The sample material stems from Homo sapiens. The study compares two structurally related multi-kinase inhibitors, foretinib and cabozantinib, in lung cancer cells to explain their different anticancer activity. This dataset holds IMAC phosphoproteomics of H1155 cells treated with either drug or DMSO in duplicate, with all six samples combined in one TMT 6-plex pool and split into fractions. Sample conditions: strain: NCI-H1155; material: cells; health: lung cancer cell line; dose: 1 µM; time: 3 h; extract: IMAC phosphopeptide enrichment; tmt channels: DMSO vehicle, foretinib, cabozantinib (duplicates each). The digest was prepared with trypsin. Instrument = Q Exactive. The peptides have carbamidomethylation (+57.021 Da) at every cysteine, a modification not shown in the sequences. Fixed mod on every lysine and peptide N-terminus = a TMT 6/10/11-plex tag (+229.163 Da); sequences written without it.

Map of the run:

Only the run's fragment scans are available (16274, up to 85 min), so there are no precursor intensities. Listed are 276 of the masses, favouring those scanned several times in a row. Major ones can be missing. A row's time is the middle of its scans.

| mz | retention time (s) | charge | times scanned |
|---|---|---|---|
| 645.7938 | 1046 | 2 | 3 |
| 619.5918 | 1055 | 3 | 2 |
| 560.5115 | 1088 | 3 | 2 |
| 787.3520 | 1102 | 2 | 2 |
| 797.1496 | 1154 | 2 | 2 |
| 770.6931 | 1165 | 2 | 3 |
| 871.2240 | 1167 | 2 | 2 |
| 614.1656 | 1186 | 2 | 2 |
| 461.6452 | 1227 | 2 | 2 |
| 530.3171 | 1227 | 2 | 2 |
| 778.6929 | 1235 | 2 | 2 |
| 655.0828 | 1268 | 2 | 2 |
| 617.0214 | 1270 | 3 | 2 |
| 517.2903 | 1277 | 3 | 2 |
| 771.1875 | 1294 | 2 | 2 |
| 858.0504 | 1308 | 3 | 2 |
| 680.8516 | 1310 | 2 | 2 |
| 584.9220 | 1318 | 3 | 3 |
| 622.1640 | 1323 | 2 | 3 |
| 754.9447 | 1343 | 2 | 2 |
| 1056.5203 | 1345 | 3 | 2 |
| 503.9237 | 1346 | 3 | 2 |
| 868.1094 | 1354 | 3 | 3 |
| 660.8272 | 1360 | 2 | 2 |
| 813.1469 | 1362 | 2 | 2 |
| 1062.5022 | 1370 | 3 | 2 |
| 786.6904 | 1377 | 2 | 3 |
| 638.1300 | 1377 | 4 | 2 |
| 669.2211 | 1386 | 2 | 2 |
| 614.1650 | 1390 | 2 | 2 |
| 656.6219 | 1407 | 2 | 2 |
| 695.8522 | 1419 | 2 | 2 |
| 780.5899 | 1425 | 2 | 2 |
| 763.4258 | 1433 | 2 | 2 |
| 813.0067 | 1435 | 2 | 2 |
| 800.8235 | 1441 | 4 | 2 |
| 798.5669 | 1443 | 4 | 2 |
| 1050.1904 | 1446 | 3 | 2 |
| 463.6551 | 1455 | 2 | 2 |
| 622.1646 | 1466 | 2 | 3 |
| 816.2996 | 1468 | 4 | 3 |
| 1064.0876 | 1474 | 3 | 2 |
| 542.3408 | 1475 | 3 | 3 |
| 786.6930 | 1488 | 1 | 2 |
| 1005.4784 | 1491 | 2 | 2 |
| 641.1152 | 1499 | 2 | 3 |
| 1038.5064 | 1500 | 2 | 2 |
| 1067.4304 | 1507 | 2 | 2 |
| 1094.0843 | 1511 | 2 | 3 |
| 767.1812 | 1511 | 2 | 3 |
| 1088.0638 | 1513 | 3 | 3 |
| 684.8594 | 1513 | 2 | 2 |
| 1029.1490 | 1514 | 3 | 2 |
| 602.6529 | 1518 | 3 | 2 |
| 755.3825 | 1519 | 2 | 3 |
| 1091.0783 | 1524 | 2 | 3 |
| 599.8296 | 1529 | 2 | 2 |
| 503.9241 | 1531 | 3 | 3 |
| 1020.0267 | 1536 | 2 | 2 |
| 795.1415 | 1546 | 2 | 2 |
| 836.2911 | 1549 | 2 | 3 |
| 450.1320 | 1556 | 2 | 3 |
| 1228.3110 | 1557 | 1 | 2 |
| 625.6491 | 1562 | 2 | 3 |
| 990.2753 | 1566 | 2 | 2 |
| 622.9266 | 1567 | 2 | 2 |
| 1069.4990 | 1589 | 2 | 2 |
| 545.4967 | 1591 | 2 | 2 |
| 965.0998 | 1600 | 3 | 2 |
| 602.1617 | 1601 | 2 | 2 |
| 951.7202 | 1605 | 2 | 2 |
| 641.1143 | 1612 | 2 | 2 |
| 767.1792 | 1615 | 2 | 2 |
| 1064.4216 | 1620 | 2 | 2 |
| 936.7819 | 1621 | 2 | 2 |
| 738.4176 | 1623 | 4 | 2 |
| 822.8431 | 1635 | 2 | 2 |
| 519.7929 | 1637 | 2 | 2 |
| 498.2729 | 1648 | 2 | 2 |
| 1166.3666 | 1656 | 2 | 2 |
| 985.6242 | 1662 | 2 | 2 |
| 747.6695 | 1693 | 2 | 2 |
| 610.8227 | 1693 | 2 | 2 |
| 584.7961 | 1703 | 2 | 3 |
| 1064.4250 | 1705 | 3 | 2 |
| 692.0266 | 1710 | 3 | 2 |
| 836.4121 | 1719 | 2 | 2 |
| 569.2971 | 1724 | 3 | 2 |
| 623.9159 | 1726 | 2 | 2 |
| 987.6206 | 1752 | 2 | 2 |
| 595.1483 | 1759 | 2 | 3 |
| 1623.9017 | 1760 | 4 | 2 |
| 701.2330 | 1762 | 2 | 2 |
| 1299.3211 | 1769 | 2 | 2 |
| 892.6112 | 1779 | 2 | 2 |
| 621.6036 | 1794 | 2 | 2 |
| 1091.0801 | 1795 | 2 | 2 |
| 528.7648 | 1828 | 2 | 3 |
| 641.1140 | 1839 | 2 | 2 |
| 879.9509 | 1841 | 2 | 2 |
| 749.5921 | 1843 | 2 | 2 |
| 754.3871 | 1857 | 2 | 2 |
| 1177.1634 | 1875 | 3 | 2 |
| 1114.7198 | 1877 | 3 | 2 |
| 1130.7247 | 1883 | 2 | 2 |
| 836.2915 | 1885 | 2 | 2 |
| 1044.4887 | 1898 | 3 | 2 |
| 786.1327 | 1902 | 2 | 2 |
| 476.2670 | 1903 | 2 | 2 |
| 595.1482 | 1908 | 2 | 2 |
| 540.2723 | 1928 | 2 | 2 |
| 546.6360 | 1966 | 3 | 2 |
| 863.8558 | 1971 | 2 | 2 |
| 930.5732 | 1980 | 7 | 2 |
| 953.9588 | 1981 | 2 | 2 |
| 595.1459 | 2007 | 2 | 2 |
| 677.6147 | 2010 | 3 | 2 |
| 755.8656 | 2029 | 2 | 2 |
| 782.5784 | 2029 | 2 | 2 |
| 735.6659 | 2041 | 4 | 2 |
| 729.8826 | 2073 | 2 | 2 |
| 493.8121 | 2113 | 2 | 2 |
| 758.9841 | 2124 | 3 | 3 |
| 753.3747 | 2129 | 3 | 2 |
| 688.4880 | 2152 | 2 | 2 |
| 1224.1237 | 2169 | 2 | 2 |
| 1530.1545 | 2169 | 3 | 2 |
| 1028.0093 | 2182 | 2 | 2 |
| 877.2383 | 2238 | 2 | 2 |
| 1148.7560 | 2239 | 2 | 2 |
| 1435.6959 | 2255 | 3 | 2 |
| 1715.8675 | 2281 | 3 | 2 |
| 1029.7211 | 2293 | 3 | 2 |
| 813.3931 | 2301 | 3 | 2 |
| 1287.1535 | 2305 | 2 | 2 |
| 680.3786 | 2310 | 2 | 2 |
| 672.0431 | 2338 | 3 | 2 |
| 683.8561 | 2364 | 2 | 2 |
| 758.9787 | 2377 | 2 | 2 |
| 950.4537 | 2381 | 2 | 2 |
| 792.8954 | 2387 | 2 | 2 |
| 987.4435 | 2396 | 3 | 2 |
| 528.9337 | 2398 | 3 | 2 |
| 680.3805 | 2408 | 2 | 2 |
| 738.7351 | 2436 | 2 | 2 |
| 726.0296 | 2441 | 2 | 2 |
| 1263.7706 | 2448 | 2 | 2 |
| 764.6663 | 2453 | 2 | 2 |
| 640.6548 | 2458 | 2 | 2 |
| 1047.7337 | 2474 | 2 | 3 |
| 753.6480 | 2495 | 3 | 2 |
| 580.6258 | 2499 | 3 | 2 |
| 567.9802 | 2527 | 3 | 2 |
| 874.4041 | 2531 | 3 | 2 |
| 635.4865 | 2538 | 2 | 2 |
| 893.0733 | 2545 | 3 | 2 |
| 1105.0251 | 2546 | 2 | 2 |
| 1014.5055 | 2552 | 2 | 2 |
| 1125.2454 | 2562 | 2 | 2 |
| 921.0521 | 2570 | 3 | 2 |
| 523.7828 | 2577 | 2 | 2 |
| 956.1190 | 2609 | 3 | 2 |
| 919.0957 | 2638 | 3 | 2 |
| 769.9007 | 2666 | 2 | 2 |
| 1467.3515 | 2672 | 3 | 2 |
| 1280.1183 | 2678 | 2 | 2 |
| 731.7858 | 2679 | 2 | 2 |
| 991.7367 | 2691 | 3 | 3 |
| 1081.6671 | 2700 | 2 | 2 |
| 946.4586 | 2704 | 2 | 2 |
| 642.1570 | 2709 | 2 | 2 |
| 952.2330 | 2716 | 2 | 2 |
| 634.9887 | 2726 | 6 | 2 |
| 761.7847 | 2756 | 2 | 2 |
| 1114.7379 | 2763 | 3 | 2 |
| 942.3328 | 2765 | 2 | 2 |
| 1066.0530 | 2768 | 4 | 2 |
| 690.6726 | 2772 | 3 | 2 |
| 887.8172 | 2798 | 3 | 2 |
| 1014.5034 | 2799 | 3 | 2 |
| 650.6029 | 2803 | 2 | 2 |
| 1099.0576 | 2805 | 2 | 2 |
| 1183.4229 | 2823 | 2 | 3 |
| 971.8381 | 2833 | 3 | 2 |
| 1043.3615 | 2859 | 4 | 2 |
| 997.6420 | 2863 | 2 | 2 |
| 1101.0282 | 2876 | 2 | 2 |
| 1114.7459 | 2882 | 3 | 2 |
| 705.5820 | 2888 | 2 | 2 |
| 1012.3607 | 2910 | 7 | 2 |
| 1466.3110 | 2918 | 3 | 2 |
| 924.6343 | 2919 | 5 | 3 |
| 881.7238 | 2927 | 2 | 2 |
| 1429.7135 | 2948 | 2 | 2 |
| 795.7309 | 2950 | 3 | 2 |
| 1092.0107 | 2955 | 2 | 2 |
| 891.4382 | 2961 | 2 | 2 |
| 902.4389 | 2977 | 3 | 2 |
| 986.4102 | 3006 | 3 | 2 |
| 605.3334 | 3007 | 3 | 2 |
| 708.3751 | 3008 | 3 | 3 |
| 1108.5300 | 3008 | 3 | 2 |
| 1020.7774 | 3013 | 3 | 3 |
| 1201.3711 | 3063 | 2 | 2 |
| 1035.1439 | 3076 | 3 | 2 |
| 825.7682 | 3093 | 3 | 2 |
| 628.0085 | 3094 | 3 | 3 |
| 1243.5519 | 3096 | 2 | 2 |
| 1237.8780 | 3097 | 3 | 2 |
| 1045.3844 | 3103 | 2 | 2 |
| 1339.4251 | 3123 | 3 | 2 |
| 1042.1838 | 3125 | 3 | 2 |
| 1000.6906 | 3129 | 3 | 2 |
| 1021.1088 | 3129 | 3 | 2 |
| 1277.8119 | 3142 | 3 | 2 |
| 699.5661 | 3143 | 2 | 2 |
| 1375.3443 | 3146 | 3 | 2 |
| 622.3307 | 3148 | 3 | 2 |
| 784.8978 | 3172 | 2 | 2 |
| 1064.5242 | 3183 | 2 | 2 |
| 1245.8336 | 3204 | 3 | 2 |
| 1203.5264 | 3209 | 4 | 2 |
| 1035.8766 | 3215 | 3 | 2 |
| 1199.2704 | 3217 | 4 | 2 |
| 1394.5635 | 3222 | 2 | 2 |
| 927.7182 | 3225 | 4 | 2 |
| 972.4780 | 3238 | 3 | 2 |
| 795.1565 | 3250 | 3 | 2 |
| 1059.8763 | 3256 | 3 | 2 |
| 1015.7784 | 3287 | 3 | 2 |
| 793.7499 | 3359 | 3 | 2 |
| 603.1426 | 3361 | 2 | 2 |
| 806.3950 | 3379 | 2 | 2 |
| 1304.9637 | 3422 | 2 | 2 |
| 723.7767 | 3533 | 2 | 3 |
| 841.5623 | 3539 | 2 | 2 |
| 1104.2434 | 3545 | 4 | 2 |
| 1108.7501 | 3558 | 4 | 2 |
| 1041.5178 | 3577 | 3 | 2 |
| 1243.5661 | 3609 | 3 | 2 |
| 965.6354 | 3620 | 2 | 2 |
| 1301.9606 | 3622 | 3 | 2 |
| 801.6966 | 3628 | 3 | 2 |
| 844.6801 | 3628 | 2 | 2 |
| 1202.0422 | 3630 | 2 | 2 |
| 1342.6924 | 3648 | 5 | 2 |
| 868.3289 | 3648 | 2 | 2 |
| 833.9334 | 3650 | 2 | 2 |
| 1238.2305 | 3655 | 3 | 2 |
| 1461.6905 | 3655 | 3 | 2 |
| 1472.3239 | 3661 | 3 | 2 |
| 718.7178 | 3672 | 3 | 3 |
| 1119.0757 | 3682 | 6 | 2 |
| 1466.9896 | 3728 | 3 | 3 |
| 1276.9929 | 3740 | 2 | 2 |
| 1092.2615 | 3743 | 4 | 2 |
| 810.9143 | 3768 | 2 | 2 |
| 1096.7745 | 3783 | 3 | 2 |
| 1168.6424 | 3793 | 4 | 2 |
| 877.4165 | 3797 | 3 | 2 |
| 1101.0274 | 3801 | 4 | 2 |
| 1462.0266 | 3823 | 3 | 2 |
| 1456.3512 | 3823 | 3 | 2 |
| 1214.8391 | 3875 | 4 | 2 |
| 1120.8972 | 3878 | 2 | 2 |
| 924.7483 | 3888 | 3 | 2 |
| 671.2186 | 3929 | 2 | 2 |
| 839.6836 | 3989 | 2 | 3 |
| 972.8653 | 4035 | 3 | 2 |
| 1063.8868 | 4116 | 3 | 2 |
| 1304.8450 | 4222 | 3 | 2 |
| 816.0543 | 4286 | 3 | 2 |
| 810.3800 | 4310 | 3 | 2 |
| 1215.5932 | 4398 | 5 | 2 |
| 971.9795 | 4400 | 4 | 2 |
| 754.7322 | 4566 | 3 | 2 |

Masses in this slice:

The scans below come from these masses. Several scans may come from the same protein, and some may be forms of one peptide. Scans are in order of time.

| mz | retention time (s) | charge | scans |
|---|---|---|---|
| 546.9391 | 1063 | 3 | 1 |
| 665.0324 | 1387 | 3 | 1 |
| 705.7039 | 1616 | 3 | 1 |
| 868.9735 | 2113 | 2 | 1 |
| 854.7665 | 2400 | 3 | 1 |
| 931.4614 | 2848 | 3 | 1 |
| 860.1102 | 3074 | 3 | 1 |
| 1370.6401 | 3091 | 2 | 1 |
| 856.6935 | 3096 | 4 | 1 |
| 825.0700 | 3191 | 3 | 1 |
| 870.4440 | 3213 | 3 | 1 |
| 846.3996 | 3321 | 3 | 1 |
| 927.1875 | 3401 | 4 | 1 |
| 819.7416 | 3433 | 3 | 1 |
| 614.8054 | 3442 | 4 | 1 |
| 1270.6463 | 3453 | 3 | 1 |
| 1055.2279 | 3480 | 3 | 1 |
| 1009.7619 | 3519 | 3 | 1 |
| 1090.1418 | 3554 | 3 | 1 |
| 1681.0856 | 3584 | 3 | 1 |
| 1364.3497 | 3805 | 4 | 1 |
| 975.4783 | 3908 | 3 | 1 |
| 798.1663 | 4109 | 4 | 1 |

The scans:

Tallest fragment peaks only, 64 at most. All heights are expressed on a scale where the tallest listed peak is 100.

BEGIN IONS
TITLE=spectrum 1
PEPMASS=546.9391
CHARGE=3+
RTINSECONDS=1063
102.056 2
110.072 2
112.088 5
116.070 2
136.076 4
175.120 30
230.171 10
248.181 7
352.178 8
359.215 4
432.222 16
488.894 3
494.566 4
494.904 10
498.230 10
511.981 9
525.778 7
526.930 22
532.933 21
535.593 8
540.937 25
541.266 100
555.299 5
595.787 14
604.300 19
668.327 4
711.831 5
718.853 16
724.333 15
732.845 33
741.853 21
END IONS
Peaks accounted for: y_1 +R (175.12); y_3 +QE (432.22); y_5^2+ +RD (352.18); y_7^2+ +YE (498.23); b_1 +E (359.22); b_7^2+ (604.30); b_8^2+ +Q (668.33); b_9^2+ +E (732.85); b_7-17^2+ (595.79); b_9-17^2+ (724.33); parent-18^3+ (540.94); parent-17^3+ (541.27); imm. E (102.06); imm. R-17 (112.09); imm. Y (136.08); cleaved tag (230.17)
Interpretation: EREYERDQER - near certain, 98%
From: Regulator of nonsense transcripts 3B (UPF3B, Q9BZI7)

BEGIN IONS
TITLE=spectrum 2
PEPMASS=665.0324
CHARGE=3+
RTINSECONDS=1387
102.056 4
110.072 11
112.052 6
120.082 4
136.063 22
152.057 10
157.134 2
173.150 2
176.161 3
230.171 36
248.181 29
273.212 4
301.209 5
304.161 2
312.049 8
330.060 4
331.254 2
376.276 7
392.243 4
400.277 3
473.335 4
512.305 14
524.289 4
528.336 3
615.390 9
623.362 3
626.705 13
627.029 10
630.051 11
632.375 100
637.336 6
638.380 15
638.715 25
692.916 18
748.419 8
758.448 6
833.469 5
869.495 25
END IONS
Peaks accounted for: y_1 +K (376.28); y_4^2+ +HNR (392.24); b_1 +A (301.21); b_2 +V (400.28); b_4 +AG (528.34); b_6 +VM (758.45); y_12-98^2+ (748.42); a_1 (273.21); parent-98^3+ (632.38); imm. H (110.07); cleaved tag (230.17)
Interpretation: AVAGVMITAS(ph)HNRK - likely, 65% or AVAGVMIT(ph)ASHNRK - long shot, 25%
From: Glucose 1,6-bisphosphate synthase (PGM2L1, Q6PCE3)

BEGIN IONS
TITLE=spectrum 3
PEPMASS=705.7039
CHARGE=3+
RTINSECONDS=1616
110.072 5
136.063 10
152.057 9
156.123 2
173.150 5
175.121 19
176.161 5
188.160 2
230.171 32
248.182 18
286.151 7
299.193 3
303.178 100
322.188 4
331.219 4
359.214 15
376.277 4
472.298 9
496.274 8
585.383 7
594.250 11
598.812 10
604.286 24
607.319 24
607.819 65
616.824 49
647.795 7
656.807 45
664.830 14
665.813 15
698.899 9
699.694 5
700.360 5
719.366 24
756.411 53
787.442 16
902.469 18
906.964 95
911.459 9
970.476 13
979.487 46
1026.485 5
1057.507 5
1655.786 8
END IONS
Peaks accounted for: y_1 +R (175.12); y_2 +Q (303.18); y_4 +WD (604.29); y_7^2+ +KHD (607.32); y_8^2+ +D (664.83); b_1 +E (359.21); b_2 +I (472.30); b_3 +L (585.38); b_5 +SD (787.44); b_6 +D (902.47); b_8^2+ +KH (698.90); b_9^2+ +D (756.41); b_11^2+ +WD (906.96); y_2-17 (286.15); a_1 (331.22); parent-18^3+ (699.69); imm. H (110.07); cleaved tag (230.17)
Interpretation: EILSDDKHDWDQR - near certain, 99%
From: CLIP-associating protein 2 (CLASP2, O75122)

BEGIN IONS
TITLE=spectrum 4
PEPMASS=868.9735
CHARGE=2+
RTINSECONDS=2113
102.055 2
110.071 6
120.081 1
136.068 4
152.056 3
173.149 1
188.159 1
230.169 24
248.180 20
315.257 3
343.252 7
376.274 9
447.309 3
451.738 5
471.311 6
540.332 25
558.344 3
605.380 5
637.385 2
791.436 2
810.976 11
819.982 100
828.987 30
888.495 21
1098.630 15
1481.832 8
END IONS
Peaks accounted for: y_1 +K (376.27); y_2 +A (447.31); y_4 +SA (605.38); y_6 +GE (791.44); y_7 +P (888.50); y_9 +PL (1098.63); b_1 +L (343.25); b_2 +Q (471.31); b_3-98 (540.33); b_4-98 (637.39); a_1 (315.26); imm. E (102.06); cleaved tag (230.17)
Interpretation: LQS(ph)PLPGESAAK as its M+1 isotope - near certain, 99%
From: DNA-binding protein RFX7 (RFX7, Q2KHR2)

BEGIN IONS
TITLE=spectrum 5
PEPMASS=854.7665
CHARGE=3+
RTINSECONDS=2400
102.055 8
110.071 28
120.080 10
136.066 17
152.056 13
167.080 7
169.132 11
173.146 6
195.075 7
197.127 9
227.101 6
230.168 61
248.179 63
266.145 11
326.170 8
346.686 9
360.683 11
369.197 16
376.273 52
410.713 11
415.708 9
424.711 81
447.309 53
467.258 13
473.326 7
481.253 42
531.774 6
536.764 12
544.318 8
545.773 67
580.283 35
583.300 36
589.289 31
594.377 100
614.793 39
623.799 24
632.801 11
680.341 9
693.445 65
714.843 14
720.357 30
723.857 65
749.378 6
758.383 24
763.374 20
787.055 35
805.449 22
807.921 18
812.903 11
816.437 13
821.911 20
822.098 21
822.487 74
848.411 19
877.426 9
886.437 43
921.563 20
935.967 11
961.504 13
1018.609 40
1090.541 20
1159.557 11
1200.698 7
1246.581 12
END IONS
Peaks accounted for: y_1 +K (376.27); y_2 +A (447.31); y_3 +F (594.38); y_4 +V (693.45); y_5 +E (822.49); y_6 +V (921.56); y_7 +P (1018.61); b_3 +THD (583.30); b_4 +H (720.36); b_4^2+ (360.68); b_5 +Q (848.41); b_5^2+ (424.71); b_6 +L (961.50); b_6^2+ (481.25); b_7 +E (1090.54); b_7^2+ (545.77); b_8^2+ +S (589.29); y_8-18^2+ (544.32); b_5-18^2+ (415.71); b_7-18^2+ (536.76); b_8-18 (1159.56); b_8-18^2+ (580.28); b_9-98^2+ (623.80); b_10-98^2+ (680.34); b_11-98^2+ (723.86); b_13-98^2+ (821.91); b_14-98^2+ (886.44); b_15-98^2+ (935.97); int(PV-28) (169.13); int(PV) (197.13); int(PVE) (326.17); imm. E (102.06); imm. H (110.07); imm. F (120.08); cleaved tag (230.17)
Interpretation: THDHQLESS(ph)LSPVEVFAK - long shot, 35% or THDHQLESSLS(ph)PVEVFAK - long shot, 35% or THDHQLES(ph)SLSPVEVFAK - long shot, 30%
From: Kinetochore-associated protein DSN1 homolog (DSN1, Q9H410)

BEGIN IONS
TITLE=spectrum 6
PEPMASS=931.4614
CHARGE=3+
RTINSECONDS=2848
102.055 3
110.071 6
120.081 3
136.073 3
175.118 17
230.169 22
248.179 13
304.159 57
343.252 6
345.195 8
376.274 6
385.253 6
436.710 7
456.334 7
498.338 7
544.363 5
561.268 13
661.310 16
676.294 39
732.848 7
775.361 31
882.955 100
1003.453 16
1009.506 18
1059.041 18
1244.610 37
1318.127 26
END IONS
Peaks accounted for: y_1 +R (175.12); y_2 +E (304.16); y_5 +LED (661.31); y_10^2+ (732.85); y_15^2+ (1009.51); y_16^2+ +V (1059.04); b_1 +D (345.20); b_3 +TD (561.27); b_4 +D (676.29); b_5 +V (775.36); b_7 +PM (1003.45); imm. E (102.06); cleaved tag (230.17)
Interpretation: DTDDVPMILVGNKCDLEDER - very likely, 90%
From: Ras-related protein Rap-1b (RAP1B, P61224) (or a close relative)

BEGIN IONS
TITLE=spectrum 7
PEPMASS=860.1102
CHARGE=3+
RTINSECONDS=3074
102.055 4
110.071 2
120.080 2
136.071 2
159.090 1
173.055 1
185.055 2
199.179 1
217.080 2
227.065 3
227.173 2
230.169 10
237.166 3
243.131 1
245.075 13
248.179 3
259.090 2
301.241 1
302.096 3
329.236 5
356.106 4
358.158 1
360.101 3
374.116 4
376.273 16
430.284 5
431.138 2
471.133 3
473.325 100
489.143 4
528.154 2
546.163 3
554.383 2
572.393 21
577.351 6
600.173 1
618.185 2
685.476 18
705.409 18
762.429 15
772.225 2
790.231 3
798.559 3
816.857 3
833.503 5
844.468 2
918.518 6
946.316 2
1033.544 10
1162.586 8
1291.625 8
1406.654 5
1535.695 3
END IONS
Peaks accounted for: no assignments
Interpretation: unidentified

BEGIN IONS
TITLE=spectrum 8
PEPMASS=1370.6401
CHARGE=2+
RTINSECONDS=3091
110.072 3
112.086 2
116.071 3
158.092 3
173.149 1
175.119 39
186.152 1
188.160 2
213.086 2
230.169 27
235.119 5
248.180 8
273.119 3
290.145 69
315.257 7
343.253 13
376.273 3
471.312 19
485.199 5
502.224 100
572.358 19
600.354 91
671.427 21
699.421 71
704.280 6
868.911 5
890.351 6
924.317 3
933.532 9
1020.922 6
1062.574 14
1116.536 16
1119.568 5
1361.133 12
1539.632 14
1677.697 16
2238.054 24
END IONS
Peaks accounted for: y_1 +R (175.12); y_2 +D (290.15); y_4 +PD (502.22); y_6 +SD (704.28); y_9 +LLW (1116.54); b_1 +L (343.25); b_2 +Q (471.31); b_3 +E (600.35); b_4 +V (699.42); b_6 +PH (933.53); b_7 +E (1062.57); y_1-17 (158.09); y_2-17 (273.12); y_4-17 (485.20); a_1 (315.26); a_3 (572.36); a_4 (671.43); parent-17^2+ (1361.13); int(DP) (213.09); int(PH) (235.12); imm. H (110.07); imm. R-17 (112.09); cleaved tag (230.17)
Interpretation: LQEVPHEGPMCDLLWSDPDDR as its M+2 isotope - near certain, 99%
From: Serine/threonine-protein phosphatase 2A catalytic subunit alpha isoform (PPP2CA, P67775) (or a close relative)

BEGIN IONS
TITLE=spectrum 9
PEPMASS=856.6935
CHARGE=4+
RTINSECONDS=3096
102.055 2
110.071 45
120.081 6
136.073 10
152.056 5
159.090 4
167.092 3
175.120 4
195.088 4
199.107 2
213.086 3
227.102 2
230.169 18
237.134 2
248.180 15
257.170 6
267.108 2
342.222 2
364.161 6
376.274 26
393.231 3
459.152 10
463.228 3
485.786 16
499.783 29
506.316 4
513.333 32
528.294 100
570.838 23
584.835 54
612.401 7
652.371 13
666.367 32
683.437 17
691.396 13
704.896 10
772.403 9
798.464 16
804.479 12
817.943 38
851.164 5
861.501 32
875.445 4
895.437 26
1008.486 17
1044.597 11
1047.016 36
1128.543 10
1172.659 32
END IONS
Peaks accounted for: y_1 +K (376.27); y_2 +H (513.33); y_2^2+ (257.17); y_3 +V (612.40); y_4 +A (683.44); y_4^2+ (342.22); y_5 +D (798.46); y_7 +FV (1044.60); y_9 +GA (1172.66); y_11^2+ +HV (704.90); y_13^2+ +PE (817.94); y_17^2+ (1047.02); y_18^2+ +Y (1128.54); b_1 +Y (393.23); b_2 +I (506.32); b_4 +AN (691.40); b_5 +L (804.48); b_6 +G (861.50); b_7^2+ +H (499.78); b_8^2+ +G (528.29); b_9^2+ +L (584.84); b_10^2+ +Y (666.37); b_12^2+ +PD (772.40); b_14^2+ +MD (895.44); b_16^2+ +PE (1008.49); int(GH-28) (167.09); int(GH) (195.09); int(PE-28) (199.11); int(PD) (213.09); int(PE) (227.10); int(HV) (237.13); int(EH) (267.11); int(PEH) (364.16); int(PDMD) (459.15); int(PEHV) (463.23); imm. E (102.06); imm. H (110.07); imm. F (120.08); cleaved tag (230.17)
Interpretation: YIANLGHGLYPDMDPEHVGAFVDAVHK - near certain, 99%
From: Uroporphyrinogen decarboxylase (UROD, P06132)

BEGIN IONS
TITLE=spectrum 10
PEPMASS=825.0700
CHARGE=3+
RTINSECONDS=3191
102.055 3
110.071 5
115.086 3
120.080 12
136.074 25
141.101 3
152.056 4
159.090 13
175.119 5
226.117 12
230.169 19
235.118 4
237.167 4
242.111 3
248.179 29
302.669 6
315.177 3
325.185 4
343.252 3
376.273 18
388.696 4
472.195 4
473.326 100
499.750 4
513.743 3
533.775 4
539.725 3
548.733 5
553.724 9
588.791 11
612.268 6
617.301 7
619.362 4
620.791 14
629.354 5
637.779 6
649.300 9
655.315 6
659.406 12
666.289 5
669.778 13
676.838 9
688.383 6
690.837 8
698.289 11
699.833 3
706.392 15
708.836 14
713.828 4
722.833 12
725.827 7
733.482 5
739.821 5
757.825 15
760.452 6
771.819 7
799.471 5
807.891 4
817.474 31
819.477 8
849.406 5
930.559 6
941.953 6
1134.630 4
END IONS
Peaks accounted for: y_1 +K (376.27); y_2 +P (473.33); y_2^2+ (237.17); y_3 +W (659.41); y_4 +T (760.45); y_5 +G (817.47); y_6 +I (930.56); b_8^2+ (612.27); b_9^2+ +D (669.78); b_10^2+ +G (698.29); b_11^2+ +F (771.82); y_5-18 (799.47); b_4-98 (629.35); b_4-98^2+ (315.18); b_5-98^2+ (388.70); b_6-18^2+ (472.20); b_7-98^2+ (513.74); b_7-18^2+ (553.72); b_9-98^2+ (620.79); b_10-98^2+ (649.30); b_11-98^2+ (722.83); b_13-98^2+ (807.89); imm. F (120.08); imm. Y (136.07); imm. W (159.09); cleaved tag (230.17)
Interpretation: RSSS(ph)M(ox)SYVDGFIGTWPK as its M+1 isotope - toss-up, 50% or RSS(ph)SM(ox)SYVDGFIGTWPK as its M+1 isotope - long shot, 25% or RS(ph)SSM(ox)SYVDGFIGTWPK as its M+1 isotope - long shot, 25%
From: Calmodulin-regulated spectrin-associated protein 2 (CAMSAP2, Q08AD1)

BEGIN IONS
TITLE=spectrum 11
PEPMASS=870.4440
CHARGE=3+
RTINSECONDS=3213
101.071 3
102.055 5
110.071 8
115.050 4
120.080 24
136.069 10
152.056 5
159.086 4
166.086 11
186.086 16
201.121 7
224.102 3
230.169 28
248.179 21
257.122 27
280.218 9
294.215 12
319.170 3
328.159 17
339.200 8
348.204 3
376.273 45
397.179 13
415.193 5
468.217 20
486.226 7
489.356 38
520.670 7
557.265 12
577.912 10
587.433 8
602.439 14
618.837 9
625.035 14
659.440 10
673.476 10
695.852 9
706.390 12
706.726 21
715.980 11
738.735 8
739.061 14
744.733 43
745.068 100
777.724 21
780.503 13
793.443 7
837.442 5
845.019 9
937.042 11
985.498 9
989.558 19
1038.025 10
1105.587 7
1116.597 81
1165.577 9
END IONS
Peaks accounted for: y_1 +F (166.09); b_1 +K (587.43); b_1^2+ (294.22); b_4^2+ +PIK (577.91); b_5^2+ +Y (659.44); b_6^2+ +L (715.98); b_7^2+ +E (780.50); b_8^2+ +E (845.02); b_13^2+ (1165.58); b_10-98^2+ (937.04); b_13-98^2+ (1116.60); parent-98^3+ (837.44); imm. E (102.06); imm. F (120.08); cleaved tag (230.17)
Interpretation: KPIKYLEES(ph)DEDDLF as its M+1 isotope - near certain, 99%
From: DNA topoisomerase 2-alpha (TOP2A, P11388)

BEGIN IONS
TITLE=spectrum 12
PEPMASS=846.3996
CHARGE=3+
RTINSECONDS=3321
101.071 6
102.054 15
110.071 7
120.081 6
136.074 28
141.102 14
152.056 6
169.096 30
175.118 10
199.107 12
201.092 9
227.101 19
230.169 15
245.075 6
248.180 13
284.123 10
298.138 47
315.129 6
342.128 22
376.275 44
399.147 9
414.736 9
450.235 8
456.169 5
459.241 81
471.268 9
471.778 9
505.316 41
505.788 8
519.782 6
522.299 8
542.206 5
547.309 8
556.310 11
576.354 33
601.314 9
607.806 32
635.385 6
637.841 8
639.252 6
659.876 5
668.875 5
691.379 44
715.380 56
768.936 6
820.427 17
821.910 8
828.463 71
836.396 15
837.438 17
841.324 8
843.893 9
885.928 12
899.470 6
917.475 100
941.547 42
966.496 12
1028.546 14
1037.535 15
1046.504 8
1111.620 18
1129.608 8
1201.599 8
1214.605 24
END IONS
Peaks accounted for: y_1 +K (376.28); y_2 +E (505.32); y_3 +A (576.35); y_5 +TC (837.44); imm. Q (101.07); imm. E (102.05); cleaved tag (230.17)
Interpretation: EARES(ph)PDT(ph)QALLTCAEK - likely, 70% or EARES(ph)PDTQALLT(ph)CAEK - long shot, 10% or EARESPDT(ph)QALLT(ph)CAEK - long shot, 10%
From: Transmembrane protein 44 (TMEM44, Q2T9K0)

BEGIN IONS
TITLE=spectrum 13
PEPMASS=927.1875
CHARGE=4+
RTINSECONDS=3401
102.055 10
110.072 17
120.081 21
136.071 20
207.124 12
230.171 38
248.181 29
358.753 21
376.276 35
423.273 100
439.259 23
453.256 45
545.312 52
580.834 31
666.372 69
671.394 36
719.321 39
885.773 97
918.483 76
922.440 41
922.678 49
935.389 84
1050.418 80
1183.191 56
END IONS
Peaks accounted for: y_1 +K (376.28); y_4^2+ +AIR (358.75); y_5^2+ +E (423.27); y_7^2+ +ED (545.31); y_9^2+ +LE (666.37); y_13^2+ (918.48); y_19^3+ (885.77); b_4 (719.32); b_6 +TD (935.39); b_7 +D (1050.42); parent-18^4+ (922.44); parent-17^4+ (922.68); imm. E (102.06); imm. F (120.08); cleaved tag (230.17)
Interpretation: ENMDTDDERQYQDFLEDLEEDEAIRK as its M+1 isotope - likely, 80%
From: 60S ribosomal export protein NMD3 (NMD3, Q96D46), if the peptide is right

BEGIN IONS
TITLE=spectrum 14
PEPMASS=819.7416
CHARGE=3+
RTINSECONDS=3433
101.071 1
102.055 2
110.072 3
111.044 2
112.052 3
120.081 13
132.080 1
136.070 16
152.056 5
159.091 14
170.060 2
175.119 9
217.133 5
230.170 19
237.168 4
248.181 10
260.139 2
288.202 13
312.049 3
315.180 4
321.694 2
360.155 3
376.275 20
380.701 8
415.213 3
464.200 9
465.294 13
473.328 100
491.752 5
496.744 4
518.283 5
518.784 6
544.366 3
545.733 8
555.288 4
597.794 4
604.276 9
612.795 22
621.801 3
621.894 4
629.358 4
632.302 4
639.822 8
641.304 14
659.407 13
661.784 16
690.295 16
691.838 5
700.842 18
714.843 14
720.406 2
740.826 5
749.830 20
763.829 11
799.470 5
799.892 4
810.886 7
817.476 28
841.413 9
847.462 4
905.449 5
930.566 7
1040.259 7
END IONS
Peaks accounted for: y_1 +K (376.28); y_2 +P (473.33); y_2^2+ (237.17); y_3 +W (659.41); y_5 +GT (817.48); y_6 +I (930.57); b_8^2+ (604.28); b_9^2+ +D (661.78); b_10^2+ +G (690.30); b_11^2+ +F (763.83); y_3-17^2+ (321.69); y_5-18 (799.47); b_4-98 (629.36); b_4-98^2+ (315.18); b_5-98^2+ (380.70); b_6-18^2+ (464.20); b_7-18^2+ (545.73); b_8-98^2+ (555.29); b_9-98^2+ (612.80); b_10-98^2+ (641.30); b_11-98^2+ (714.84); b_13-98^2+ (799.89); imm. F (120.08); imm. W (159.09); cleaved tag (230.17)
Interpretation: RSSS(ph)MSYVDGFIGTWPK as its M+1 isotope - toss-up, 50% or RSS(ph)SMSYVDGFIGTWPK as its M+1 isotope - long shot, 25% or RS(ph)SSMSYVDGFIGTWPK as its M+1 isotope - long shot, 20%
From: Calmodulin-regulated spectrin-associated protein 2 (CAMSAP2, Q08AD1)

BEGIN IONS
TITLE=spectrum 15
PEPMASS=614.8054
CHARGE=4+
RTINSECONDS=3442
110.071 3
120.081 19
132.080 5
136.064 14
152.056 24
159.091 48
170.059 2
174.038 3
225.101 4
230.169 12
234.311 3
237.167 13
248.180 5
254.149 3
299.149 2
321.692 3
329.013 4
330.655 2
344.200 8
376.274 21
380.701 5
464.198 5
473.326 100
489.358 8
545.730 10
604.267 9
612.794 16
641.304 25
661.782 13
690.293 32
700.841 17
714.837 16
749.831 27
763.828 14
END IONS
Peaks accounted for: y_1 +K (376.27); y_2 +P (473.33); y_2^2+ (237.17); b_8^2+ (604.27); b_9^2+ +D (661.78); b_10^2+ +G (690.29); b_11^2+ +F (763.83); y_3-17^2+ (321.69); b_5-98^2+ (380.70); b_6-18^2+ (464.20); b_7-18^2+ (545.73); b_9-98^2+ (612.79); b_10-98^2+ (641.30); b_11-98^2+ (714.84); imm. F (120.08); imm. W (159.09); cleaved tag (230.17)
Interpretation: RSSS(ph)MSYVDGFIGTWPK - long shot, 35% or RSS(ph)SMSYVDGFIGTWPK - long shot, 25% or RS(ph)SSMSYVDGFIGTWPK - long shot, 20% or RSSSMS(ph)YVDGFIGTWPK - long shot, 5%
From: Calmodulin-regulated spectrin-associated protein 2 (CAMSAP2, Q08AD1)

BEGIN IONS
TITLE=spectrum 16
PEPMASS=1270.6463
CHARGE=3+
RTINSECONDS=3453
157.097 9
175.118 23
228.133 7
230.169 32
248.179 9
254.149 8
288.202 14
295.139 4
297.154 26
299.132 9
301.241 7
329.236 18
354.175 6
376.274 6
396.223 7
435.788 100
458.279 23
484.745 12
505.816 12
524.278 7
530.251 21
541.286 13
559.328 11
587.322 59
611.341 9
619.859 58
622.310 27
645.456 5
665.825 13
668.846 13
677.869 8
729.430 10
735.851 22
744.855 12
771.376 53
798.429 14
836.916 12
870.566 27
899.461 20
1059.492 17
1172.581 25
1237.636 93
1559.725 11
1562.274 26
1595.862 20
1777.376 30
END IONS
Peaks accounted for: y_1 +R (175.12); y_2 +L (288.20); y_3 +K (645.46); y_5 +PQ (870.57); y_5^2+ (435.79); y_9^2+ (668.85); b_1 +V (329.24); b_2 +E (458.28); b_3 +E (587.32); b_6 +PSQ (899.46); b_7 +C (1059.49); b_8 +L (1172.58); y_7-98^2+ (505.82); y_9-98^2+ (619.86); y_12-98 (1595.86); y_12-98^2+ (798.43); a_1 (301.24); a_3 (559.33); cleaved tag (230.17)
Interpretation: VEEPSQCLASGTAISELIIEDNNAS(ph)PQKLR as its M+2 isotope - very likely, 90%
From: Telomere-associated protein RIF1 (RIF1, Q5UIP0)

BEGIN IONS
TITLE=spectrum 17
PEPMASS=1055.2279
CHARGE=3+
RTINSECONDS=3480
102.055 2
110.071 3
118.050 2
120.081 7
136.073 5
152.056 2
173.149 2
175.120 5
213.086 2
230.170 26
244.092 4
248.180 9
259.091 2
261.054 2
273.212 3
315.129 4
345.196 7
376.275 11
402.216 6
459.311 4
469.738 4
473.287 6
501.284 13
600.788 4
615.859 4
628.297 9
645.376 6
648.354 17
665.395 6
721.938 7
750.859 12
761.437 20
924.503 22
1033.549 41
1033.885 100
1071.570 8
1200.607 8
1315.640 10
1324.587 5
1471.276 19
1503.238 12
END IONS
Peaks accounted for: y_1 +K (376.28); b_1 +D (345.20); b_2 +G (402.22); b_3 +V (501.28); b_4 +F (648.35); b_5 +L (761.44); b_6 +Y (924.50); b_7 +F (1071.57); b_8 +E (1200.61); b_9 +D (1315.64); y_2-64 (459.31); y_4-64 (645.38); a_3 (473.29); imm. E (102.06); imm. F (120.08); imm. Y (136.07); cleaved tag (230.17)
Interpretation: DGVFLYFEDNAGVIVNNKGEM(ox)K as its M+1 isotope - likely, 65% or DGVFLYFEDNAGVIVN(deam)NKGEM(ox)K - long shot, 15% or DGVFLYFEDNAGVIVNN(deam)KGEM(ox)K - long shot, 10%
From: Large ribosomal subunit protein uL14 (RPL23, P62829)

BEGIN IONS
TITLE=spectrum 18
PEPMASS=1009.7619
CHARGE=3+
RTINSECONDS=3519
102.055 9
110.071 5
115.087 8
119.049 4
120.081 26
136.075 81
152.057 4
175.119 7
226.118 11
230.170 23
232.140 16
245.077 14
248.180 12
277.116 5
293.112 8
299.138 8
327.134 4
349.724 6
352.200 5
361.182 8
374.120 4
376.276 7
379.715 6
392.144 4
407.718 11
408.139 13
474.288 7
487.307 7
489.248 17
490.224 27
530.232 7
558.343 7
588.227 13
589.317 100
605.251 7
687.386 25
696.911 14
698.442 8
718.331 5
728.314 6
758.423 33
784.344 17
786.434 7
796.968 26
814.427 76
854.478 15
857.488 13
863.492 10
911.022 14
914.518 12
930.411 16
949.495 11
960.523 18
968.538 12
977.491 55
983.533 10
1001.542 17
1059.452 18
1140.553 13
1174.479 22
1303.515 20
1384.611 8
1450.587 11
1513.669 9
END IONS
Peaks accounted for: y_1 +R (175.12); y_2 +G (232.14); y_3 +E (361.18); y_4 +E (490.22); y_5 +D (605.25); y_6 +L (718.33); b_2 +PF (474.29); b_3 +D (589.32); b_5 +PQ (814.43); b_6 +Y (977.49); b_7 +Y (1140.55); b_9 +ED (1384.61); b_10 +E (1513.67); y_5-17 (588.23); y_8-64 (930.41); y_9-64 (1059.45); y_10-64 (1174.48); y_12-64 (1450.59); a_5 (786.43); a_6 (949.50); int(PQ) (226.12); int(ED) (245.08); int(EF) (277.12); int(YE) (293.11); int(YY-28) (299.14); int(YY) (327.13); int(EDE) (374.12); int(DEF) (392.14); int(YED) (408.14); imm. E (102.06); imm. F (120.08); imm. Y (136.08); cleaved tag (230.17)
Interpretation: PFDPQYYEDEFEDEEM(ox)LDEEGR - near certain, 99%
From: RNA polymerase-associated protein LEO1 (LEO1, Q8WVC0)

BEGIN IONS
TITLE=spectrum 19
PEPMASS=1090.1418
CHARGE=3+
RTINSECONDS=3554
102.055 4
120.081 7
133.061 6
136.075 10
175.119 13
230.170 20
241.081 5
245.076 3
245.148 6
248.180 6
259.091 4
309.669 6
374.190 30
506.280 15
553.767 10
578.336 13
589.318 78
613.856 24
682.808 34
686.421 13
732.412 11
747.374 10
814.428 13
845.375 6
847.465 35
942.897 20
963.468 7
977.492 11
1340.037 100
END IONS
Relative to scan 18, the neutral mass is about 241.14 Da heavier. Recurring here: scan 18's b_3, b_5, b_6 and y_1.
Peaks accounted for: y_1 +R (175.12); y_4^2+ +GRT (245.15); y_5^2+ +E (309.67); y_6 +E (747.37); y_6^2+ (374.19); y_9^2+ +MLD (553.77); y_11^2+ +EE (682.81); y_15^2+ (942.90); b_3 +PFD (589.32); b_5 +PQ (814.43); b_6 +Y (977.49); y_7-17 (845.38); int(EE-18) (241.08); int(ED) (245.08); int(EE) (259.09); imm. E (102.06); imm. F (120.08); imm. Y (136.08); cleaved tag (230.17)
Interpretation: PFDPQYYEDEFEDEEMLDEEGRTR - very likely, 90%
From: RNA polymerase-associated protein LEO1 (LEO1, Q8WVC0)

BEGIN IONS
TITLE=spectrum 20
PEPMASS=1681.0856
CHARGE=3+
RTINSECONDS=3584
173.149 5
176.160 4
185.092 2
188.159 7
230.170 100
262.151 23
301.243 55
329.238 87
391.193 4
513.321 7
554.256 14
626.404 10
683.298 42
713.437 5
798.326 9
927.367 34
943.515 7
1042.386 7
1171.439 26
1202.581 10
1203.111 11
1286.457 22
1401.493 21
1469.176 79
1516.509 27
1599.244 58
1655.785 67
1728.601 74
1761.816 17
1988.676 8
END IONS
Peaks accounted for: y_2 +SR (262.15); y_3 +E (391.19); y_4 +Y (554.26); y_5 +E (683.30); y_6 +D (798.33); y_7 +E (927.37); y_8 +D (1042.39); y_9 +E (1171.44); y_10 +D (1286.46); y_11 +D (1401.49); y_12 +D (1516.51); y_14 +PD (1728.60); b_1 +V (329.24); b_3 +PS (513.32); b_4 +I (626.40); b_5 +S (713.44); b_7 +TE (943.52); a_1 (301.24); int(PS) (185.09); cleaved tag (230.17)
Interpretation: VPSISTETEEEEVKEEETETSDLFLPDDDDEDEDEYESR as its M+3 isotope - near certain, 99%
From: RNA-binding protein 27 (RBM27, Q9P2N5)

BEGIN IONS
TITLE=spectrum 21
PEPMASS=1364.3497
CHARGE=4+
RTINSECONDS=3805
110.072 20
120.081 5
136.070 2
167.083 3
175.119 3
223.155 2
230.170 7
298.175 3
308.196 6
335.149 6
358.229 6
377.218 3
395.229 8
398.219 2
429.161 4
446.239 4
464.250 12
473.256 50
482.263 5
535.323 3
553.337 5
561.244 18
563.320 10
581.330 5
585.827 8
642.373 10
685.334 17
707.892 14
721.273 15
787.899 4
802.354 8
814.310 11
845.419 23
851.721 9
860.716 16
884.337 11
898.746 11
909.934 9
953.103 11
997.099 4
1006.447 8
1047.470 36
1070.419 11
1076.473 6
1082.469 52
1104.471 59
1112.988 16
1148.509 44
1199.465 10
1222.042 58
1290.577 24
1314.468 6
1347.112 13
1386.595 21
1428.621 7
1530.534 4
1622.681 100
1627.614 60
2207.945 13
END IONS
Peaks accounted for: y_1 +R (175.12); y_2 +C (335.15); y_4 +PE (561.24); y_5 +C (721.27); y_6 +Y (884.34); y_7 +W (1070.42); y_8 +E (1199.47); y_12 (1627.61); y_12^2+ (814.31); y_18 (2207.95); y_18^2+ (1104.47); y_26^3+ (1076.47); b_1 +Q (358.23); b_2 +D (473.26); b_4 +PD (685.33); b_6^2+ +KQ (585.83); b_7^2+ +L (642.37); b_8^2+ +M (707.89); b_9^2+ +C (787.90); b_10^2+ +D (845.42); b_11^2+ +E (909.93); b_13^2+ +CD (1047.47); b_14^2+ +M (1112.99); b_15^2+ +A (1148.51); b_16^2+ +F (1222.04); b_17^2+ +H (1290.58); b_17^3+ (860.72); b_18^2+ +I (1347.11); int(PLS) (298.18); int(PPL) (308.20); int(PPLS) (395.23); int(FHI) (398.22); int(PSED) (429.16); int(PPLSS) (482.26); int(PPLSSV) (581.33); imm. H (110.07); imm. F (120.08); cleaved tag (230.17)
Interpretation: QDPDKQLMCDECDMAFHIYCLDPPLSSVPSEDEWYCPECR as its M+3 isotope - near certain, 99%
From: E3 ubiquitin-protein ligase UHRF1 (UHRF1, Q96T88)

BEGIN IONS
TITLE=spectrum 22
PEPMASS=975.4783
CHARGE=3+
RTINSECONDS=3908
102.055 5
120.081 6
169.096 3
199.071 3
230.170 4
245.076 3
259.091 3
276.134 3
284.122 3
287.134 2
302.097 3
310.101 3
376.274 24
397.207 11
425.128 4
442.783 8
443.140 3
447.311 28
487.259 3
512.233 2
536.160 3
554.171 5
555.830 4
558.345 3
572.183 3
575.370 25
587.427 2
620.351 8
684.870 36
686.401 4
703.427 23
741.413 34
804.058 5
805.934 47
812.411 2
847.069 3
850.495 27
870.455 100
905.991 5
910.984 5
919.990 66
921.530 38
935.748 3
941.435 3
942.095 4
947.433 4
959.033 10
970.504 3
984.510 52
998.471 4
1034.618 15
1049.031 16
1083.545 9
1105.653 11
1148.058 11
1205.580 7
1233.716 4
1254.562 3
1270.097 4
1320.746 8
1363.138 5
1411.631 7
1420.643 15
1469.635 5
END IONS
Peaks accounted for: no assignments
Interpretation: unknown

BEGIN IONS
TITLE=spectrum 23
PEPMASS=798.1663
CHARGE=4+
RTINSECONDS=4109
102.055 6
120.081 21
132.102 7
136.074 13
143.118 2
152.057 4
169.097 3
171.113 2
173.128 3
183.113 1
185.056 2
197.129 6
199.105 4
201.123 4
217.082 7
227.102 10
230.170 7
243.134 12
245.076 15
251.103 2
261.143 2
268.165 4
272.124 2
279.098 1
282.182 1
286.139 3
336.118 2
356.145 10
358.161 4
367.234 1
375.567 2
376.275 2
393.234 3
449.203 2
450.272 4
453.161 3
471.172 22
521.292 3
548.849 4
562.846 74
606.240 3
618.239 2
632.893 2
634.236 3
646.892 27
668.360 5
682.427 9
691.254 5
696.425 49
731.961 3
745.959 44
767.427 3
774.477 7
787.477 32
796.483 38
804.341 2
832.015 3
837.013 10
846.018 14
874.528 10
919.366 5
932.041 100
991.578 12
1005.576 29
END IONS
Peaks accounted for: y_1 +I (132.10); y_2 +E (261.14); b_1 +Y (393.23); b_3 +GA (521.29); b_4 +F (668.36); b_5 +V (767.43); b_6^2+ +K (562.85); b_8^2+ +PA (646.89); b_9^2+ +V (696.43); b_10^2+ +V (745.96); b_11^2+ +T (796.48); b_12^2+ +V (846.02); b_13^2+ +G (874.53); b_14^2+ +D (932.04); b_15^2+ +F (1005.58); y_2-18 (243.13); y_3-18 (358.16); b_11-18^2+ (787.48); b_12-18^2+ (837.01); int(AV-28) (143.12); int(PA) (169.10); int(AV) (171.11); int(VT-28) (173.13); int(VT-18) (183.11); int(PE-28) (199.11); int(VT) (201.12); int(ED-28) (217.08); int(PE) (227.10); int(ED) (245.08); int(DY-28) (251.10); int(PAV) (268.17); int(VGD) (272.12); int(DY) (279.10); int(GLD) (286.14); int(DYG) (336.12); int(PEE) (356.15); int(PAVV) (367.23); int(DYGL) (449.20); int(PEED) (471.17); int(PEEDY) (634.24); int(PEEDYG) (691.25); imm. E (102.06); imm. F (120.08); imm. Y (136.07); cleaved tag (230.17)
Interpretation: YGAFVKPAVVTVGDFPEEDYGLDEI as its M+1 isotope - near certain, 99%
From: Tubulin-folding cofactor B (TBCB, Q99426)

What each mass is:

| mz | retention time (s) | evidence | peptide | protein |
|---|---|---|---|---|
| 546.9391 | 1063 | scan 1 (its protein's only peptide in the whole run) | EREYERDQER | UPF3B (rests on one peptide) |
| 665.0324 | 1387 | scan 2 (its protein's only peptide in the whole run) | AVAGVMITAS(ph)HNRK (site uncertain) | PGM2L1 (rests on one peptide) |
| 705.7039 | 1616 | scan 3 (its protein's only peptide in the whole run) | EILSDDKHDWDQR | CLASP2 (rests on one peptide) |
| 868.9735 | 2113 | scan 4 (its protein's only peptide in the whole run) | LQS(ph)PLPGESAAK as its M+1 isotope | RFX7 (rests on one peptide) |
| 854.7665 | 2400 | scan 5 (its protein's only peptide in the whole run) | THDHQLESS(ph)LSPVEVFAK (site uncertain) | DSN1 (rests on one peptide) |
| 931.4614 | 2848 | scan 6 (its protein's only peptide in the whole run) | DTDDVPMILVGNKCDLEDER | RAP1B (or a close relative) (rests on one peptide) |
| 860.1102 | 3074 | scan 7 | unknown | - |
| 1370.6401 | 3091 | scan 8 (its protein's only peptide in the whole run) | LQEVPHEGPMCDLLWSDPDDR as its M+2 isotope | PPP2CA (or a close relative) (rests on one peptide) |
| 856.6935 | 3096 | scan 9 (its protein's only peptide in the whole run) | YIANLGHGLYPDMDPEHVGAFVDAVHK | UROD (rests on one peptide) |
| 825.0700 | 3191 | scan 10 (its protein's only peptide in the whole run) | RSSS(ph)M(ox)SYVDGFIGTWPK as its M+1 isotope (site uncertain) | CAMSAP2 (rests on one peptide) |
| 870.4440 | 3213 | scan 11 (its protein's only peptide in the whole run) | KPIKYLEES(ph)DEDDLF as its M+1 isotope | TOP2A (rests on one peptide) |
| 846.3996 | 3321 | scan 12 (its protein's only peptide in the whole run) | EARES(ph)PDT(ph)QALLTCAEK (site uncertain) | TMEM44 (rests on one peptide) |
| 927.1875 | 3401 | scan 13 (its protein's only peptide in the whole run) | ENMDTDDERQYQDFLEDLEEDEAIRK as its M+1 isotope (uncertain) | NMD3, if the peptide is right (rests on one peptide) |
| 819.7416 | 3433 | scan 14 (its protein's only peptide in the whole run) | RSSS(ph)MSYVDGFIGTWPK as its M+1 isotope (site uncertain) | CAMSAP2 (rests on one peptide) |
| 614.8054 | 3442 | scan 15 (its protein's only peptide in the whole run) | RSSS(ph)MSYVDGFIGTWPK (site uncertain) | CAMSAP2 (rests on one peptide) |
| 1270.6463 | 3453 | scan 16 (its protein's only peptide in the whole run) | VEEPSQCLASGTAISELIIEDNNAS(ph)PQKLR as its M+2 isotope | RIF1 (rests on one peptide) |
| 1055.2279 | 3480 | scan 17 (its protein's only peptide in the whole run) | DGVFLYFEDNAGVIVNNKGEM(ox)K as its M+1 isotope (uncertain) | RPL23 (rests on one peptide) |
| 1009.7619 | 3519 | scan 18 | PFDPQYYEDEFEDEEM(ox)LDEEGR | LEO1 |
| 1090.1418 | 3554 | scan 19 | PFDPQYYEDEFEDEEMLDEEGRTR | LEO1 |
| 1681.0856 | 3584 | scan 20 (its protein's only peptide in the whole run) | VPSISTETEEEEVKEEETETSDLFLPDDDDEDEDEYESR as its M+3 isotope | RBM27 (rests on one peptide) |
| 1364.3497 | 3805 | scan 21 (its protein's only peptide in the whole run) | QDPDKQLMCDECDMAFHIYCLDPPLSSVPSEDEWYCPECR as its M+3 isotope | UHRF1 (rests on one peptide) |
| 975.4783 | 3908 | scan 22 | unknown | - |
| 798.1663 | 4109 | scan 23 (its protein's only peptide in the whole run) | YGAFVKPAVVTVGDFPEEDYGLDEI as its M+1 isotope | TBCB (rests on one peptide) |

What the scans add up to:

- Scans 18 and 19: 2 peptides of RNA polymerase-associated protein LEO1 (LEO1, Q8WVC0). These scans cover residues 388-411 of its 666 residues.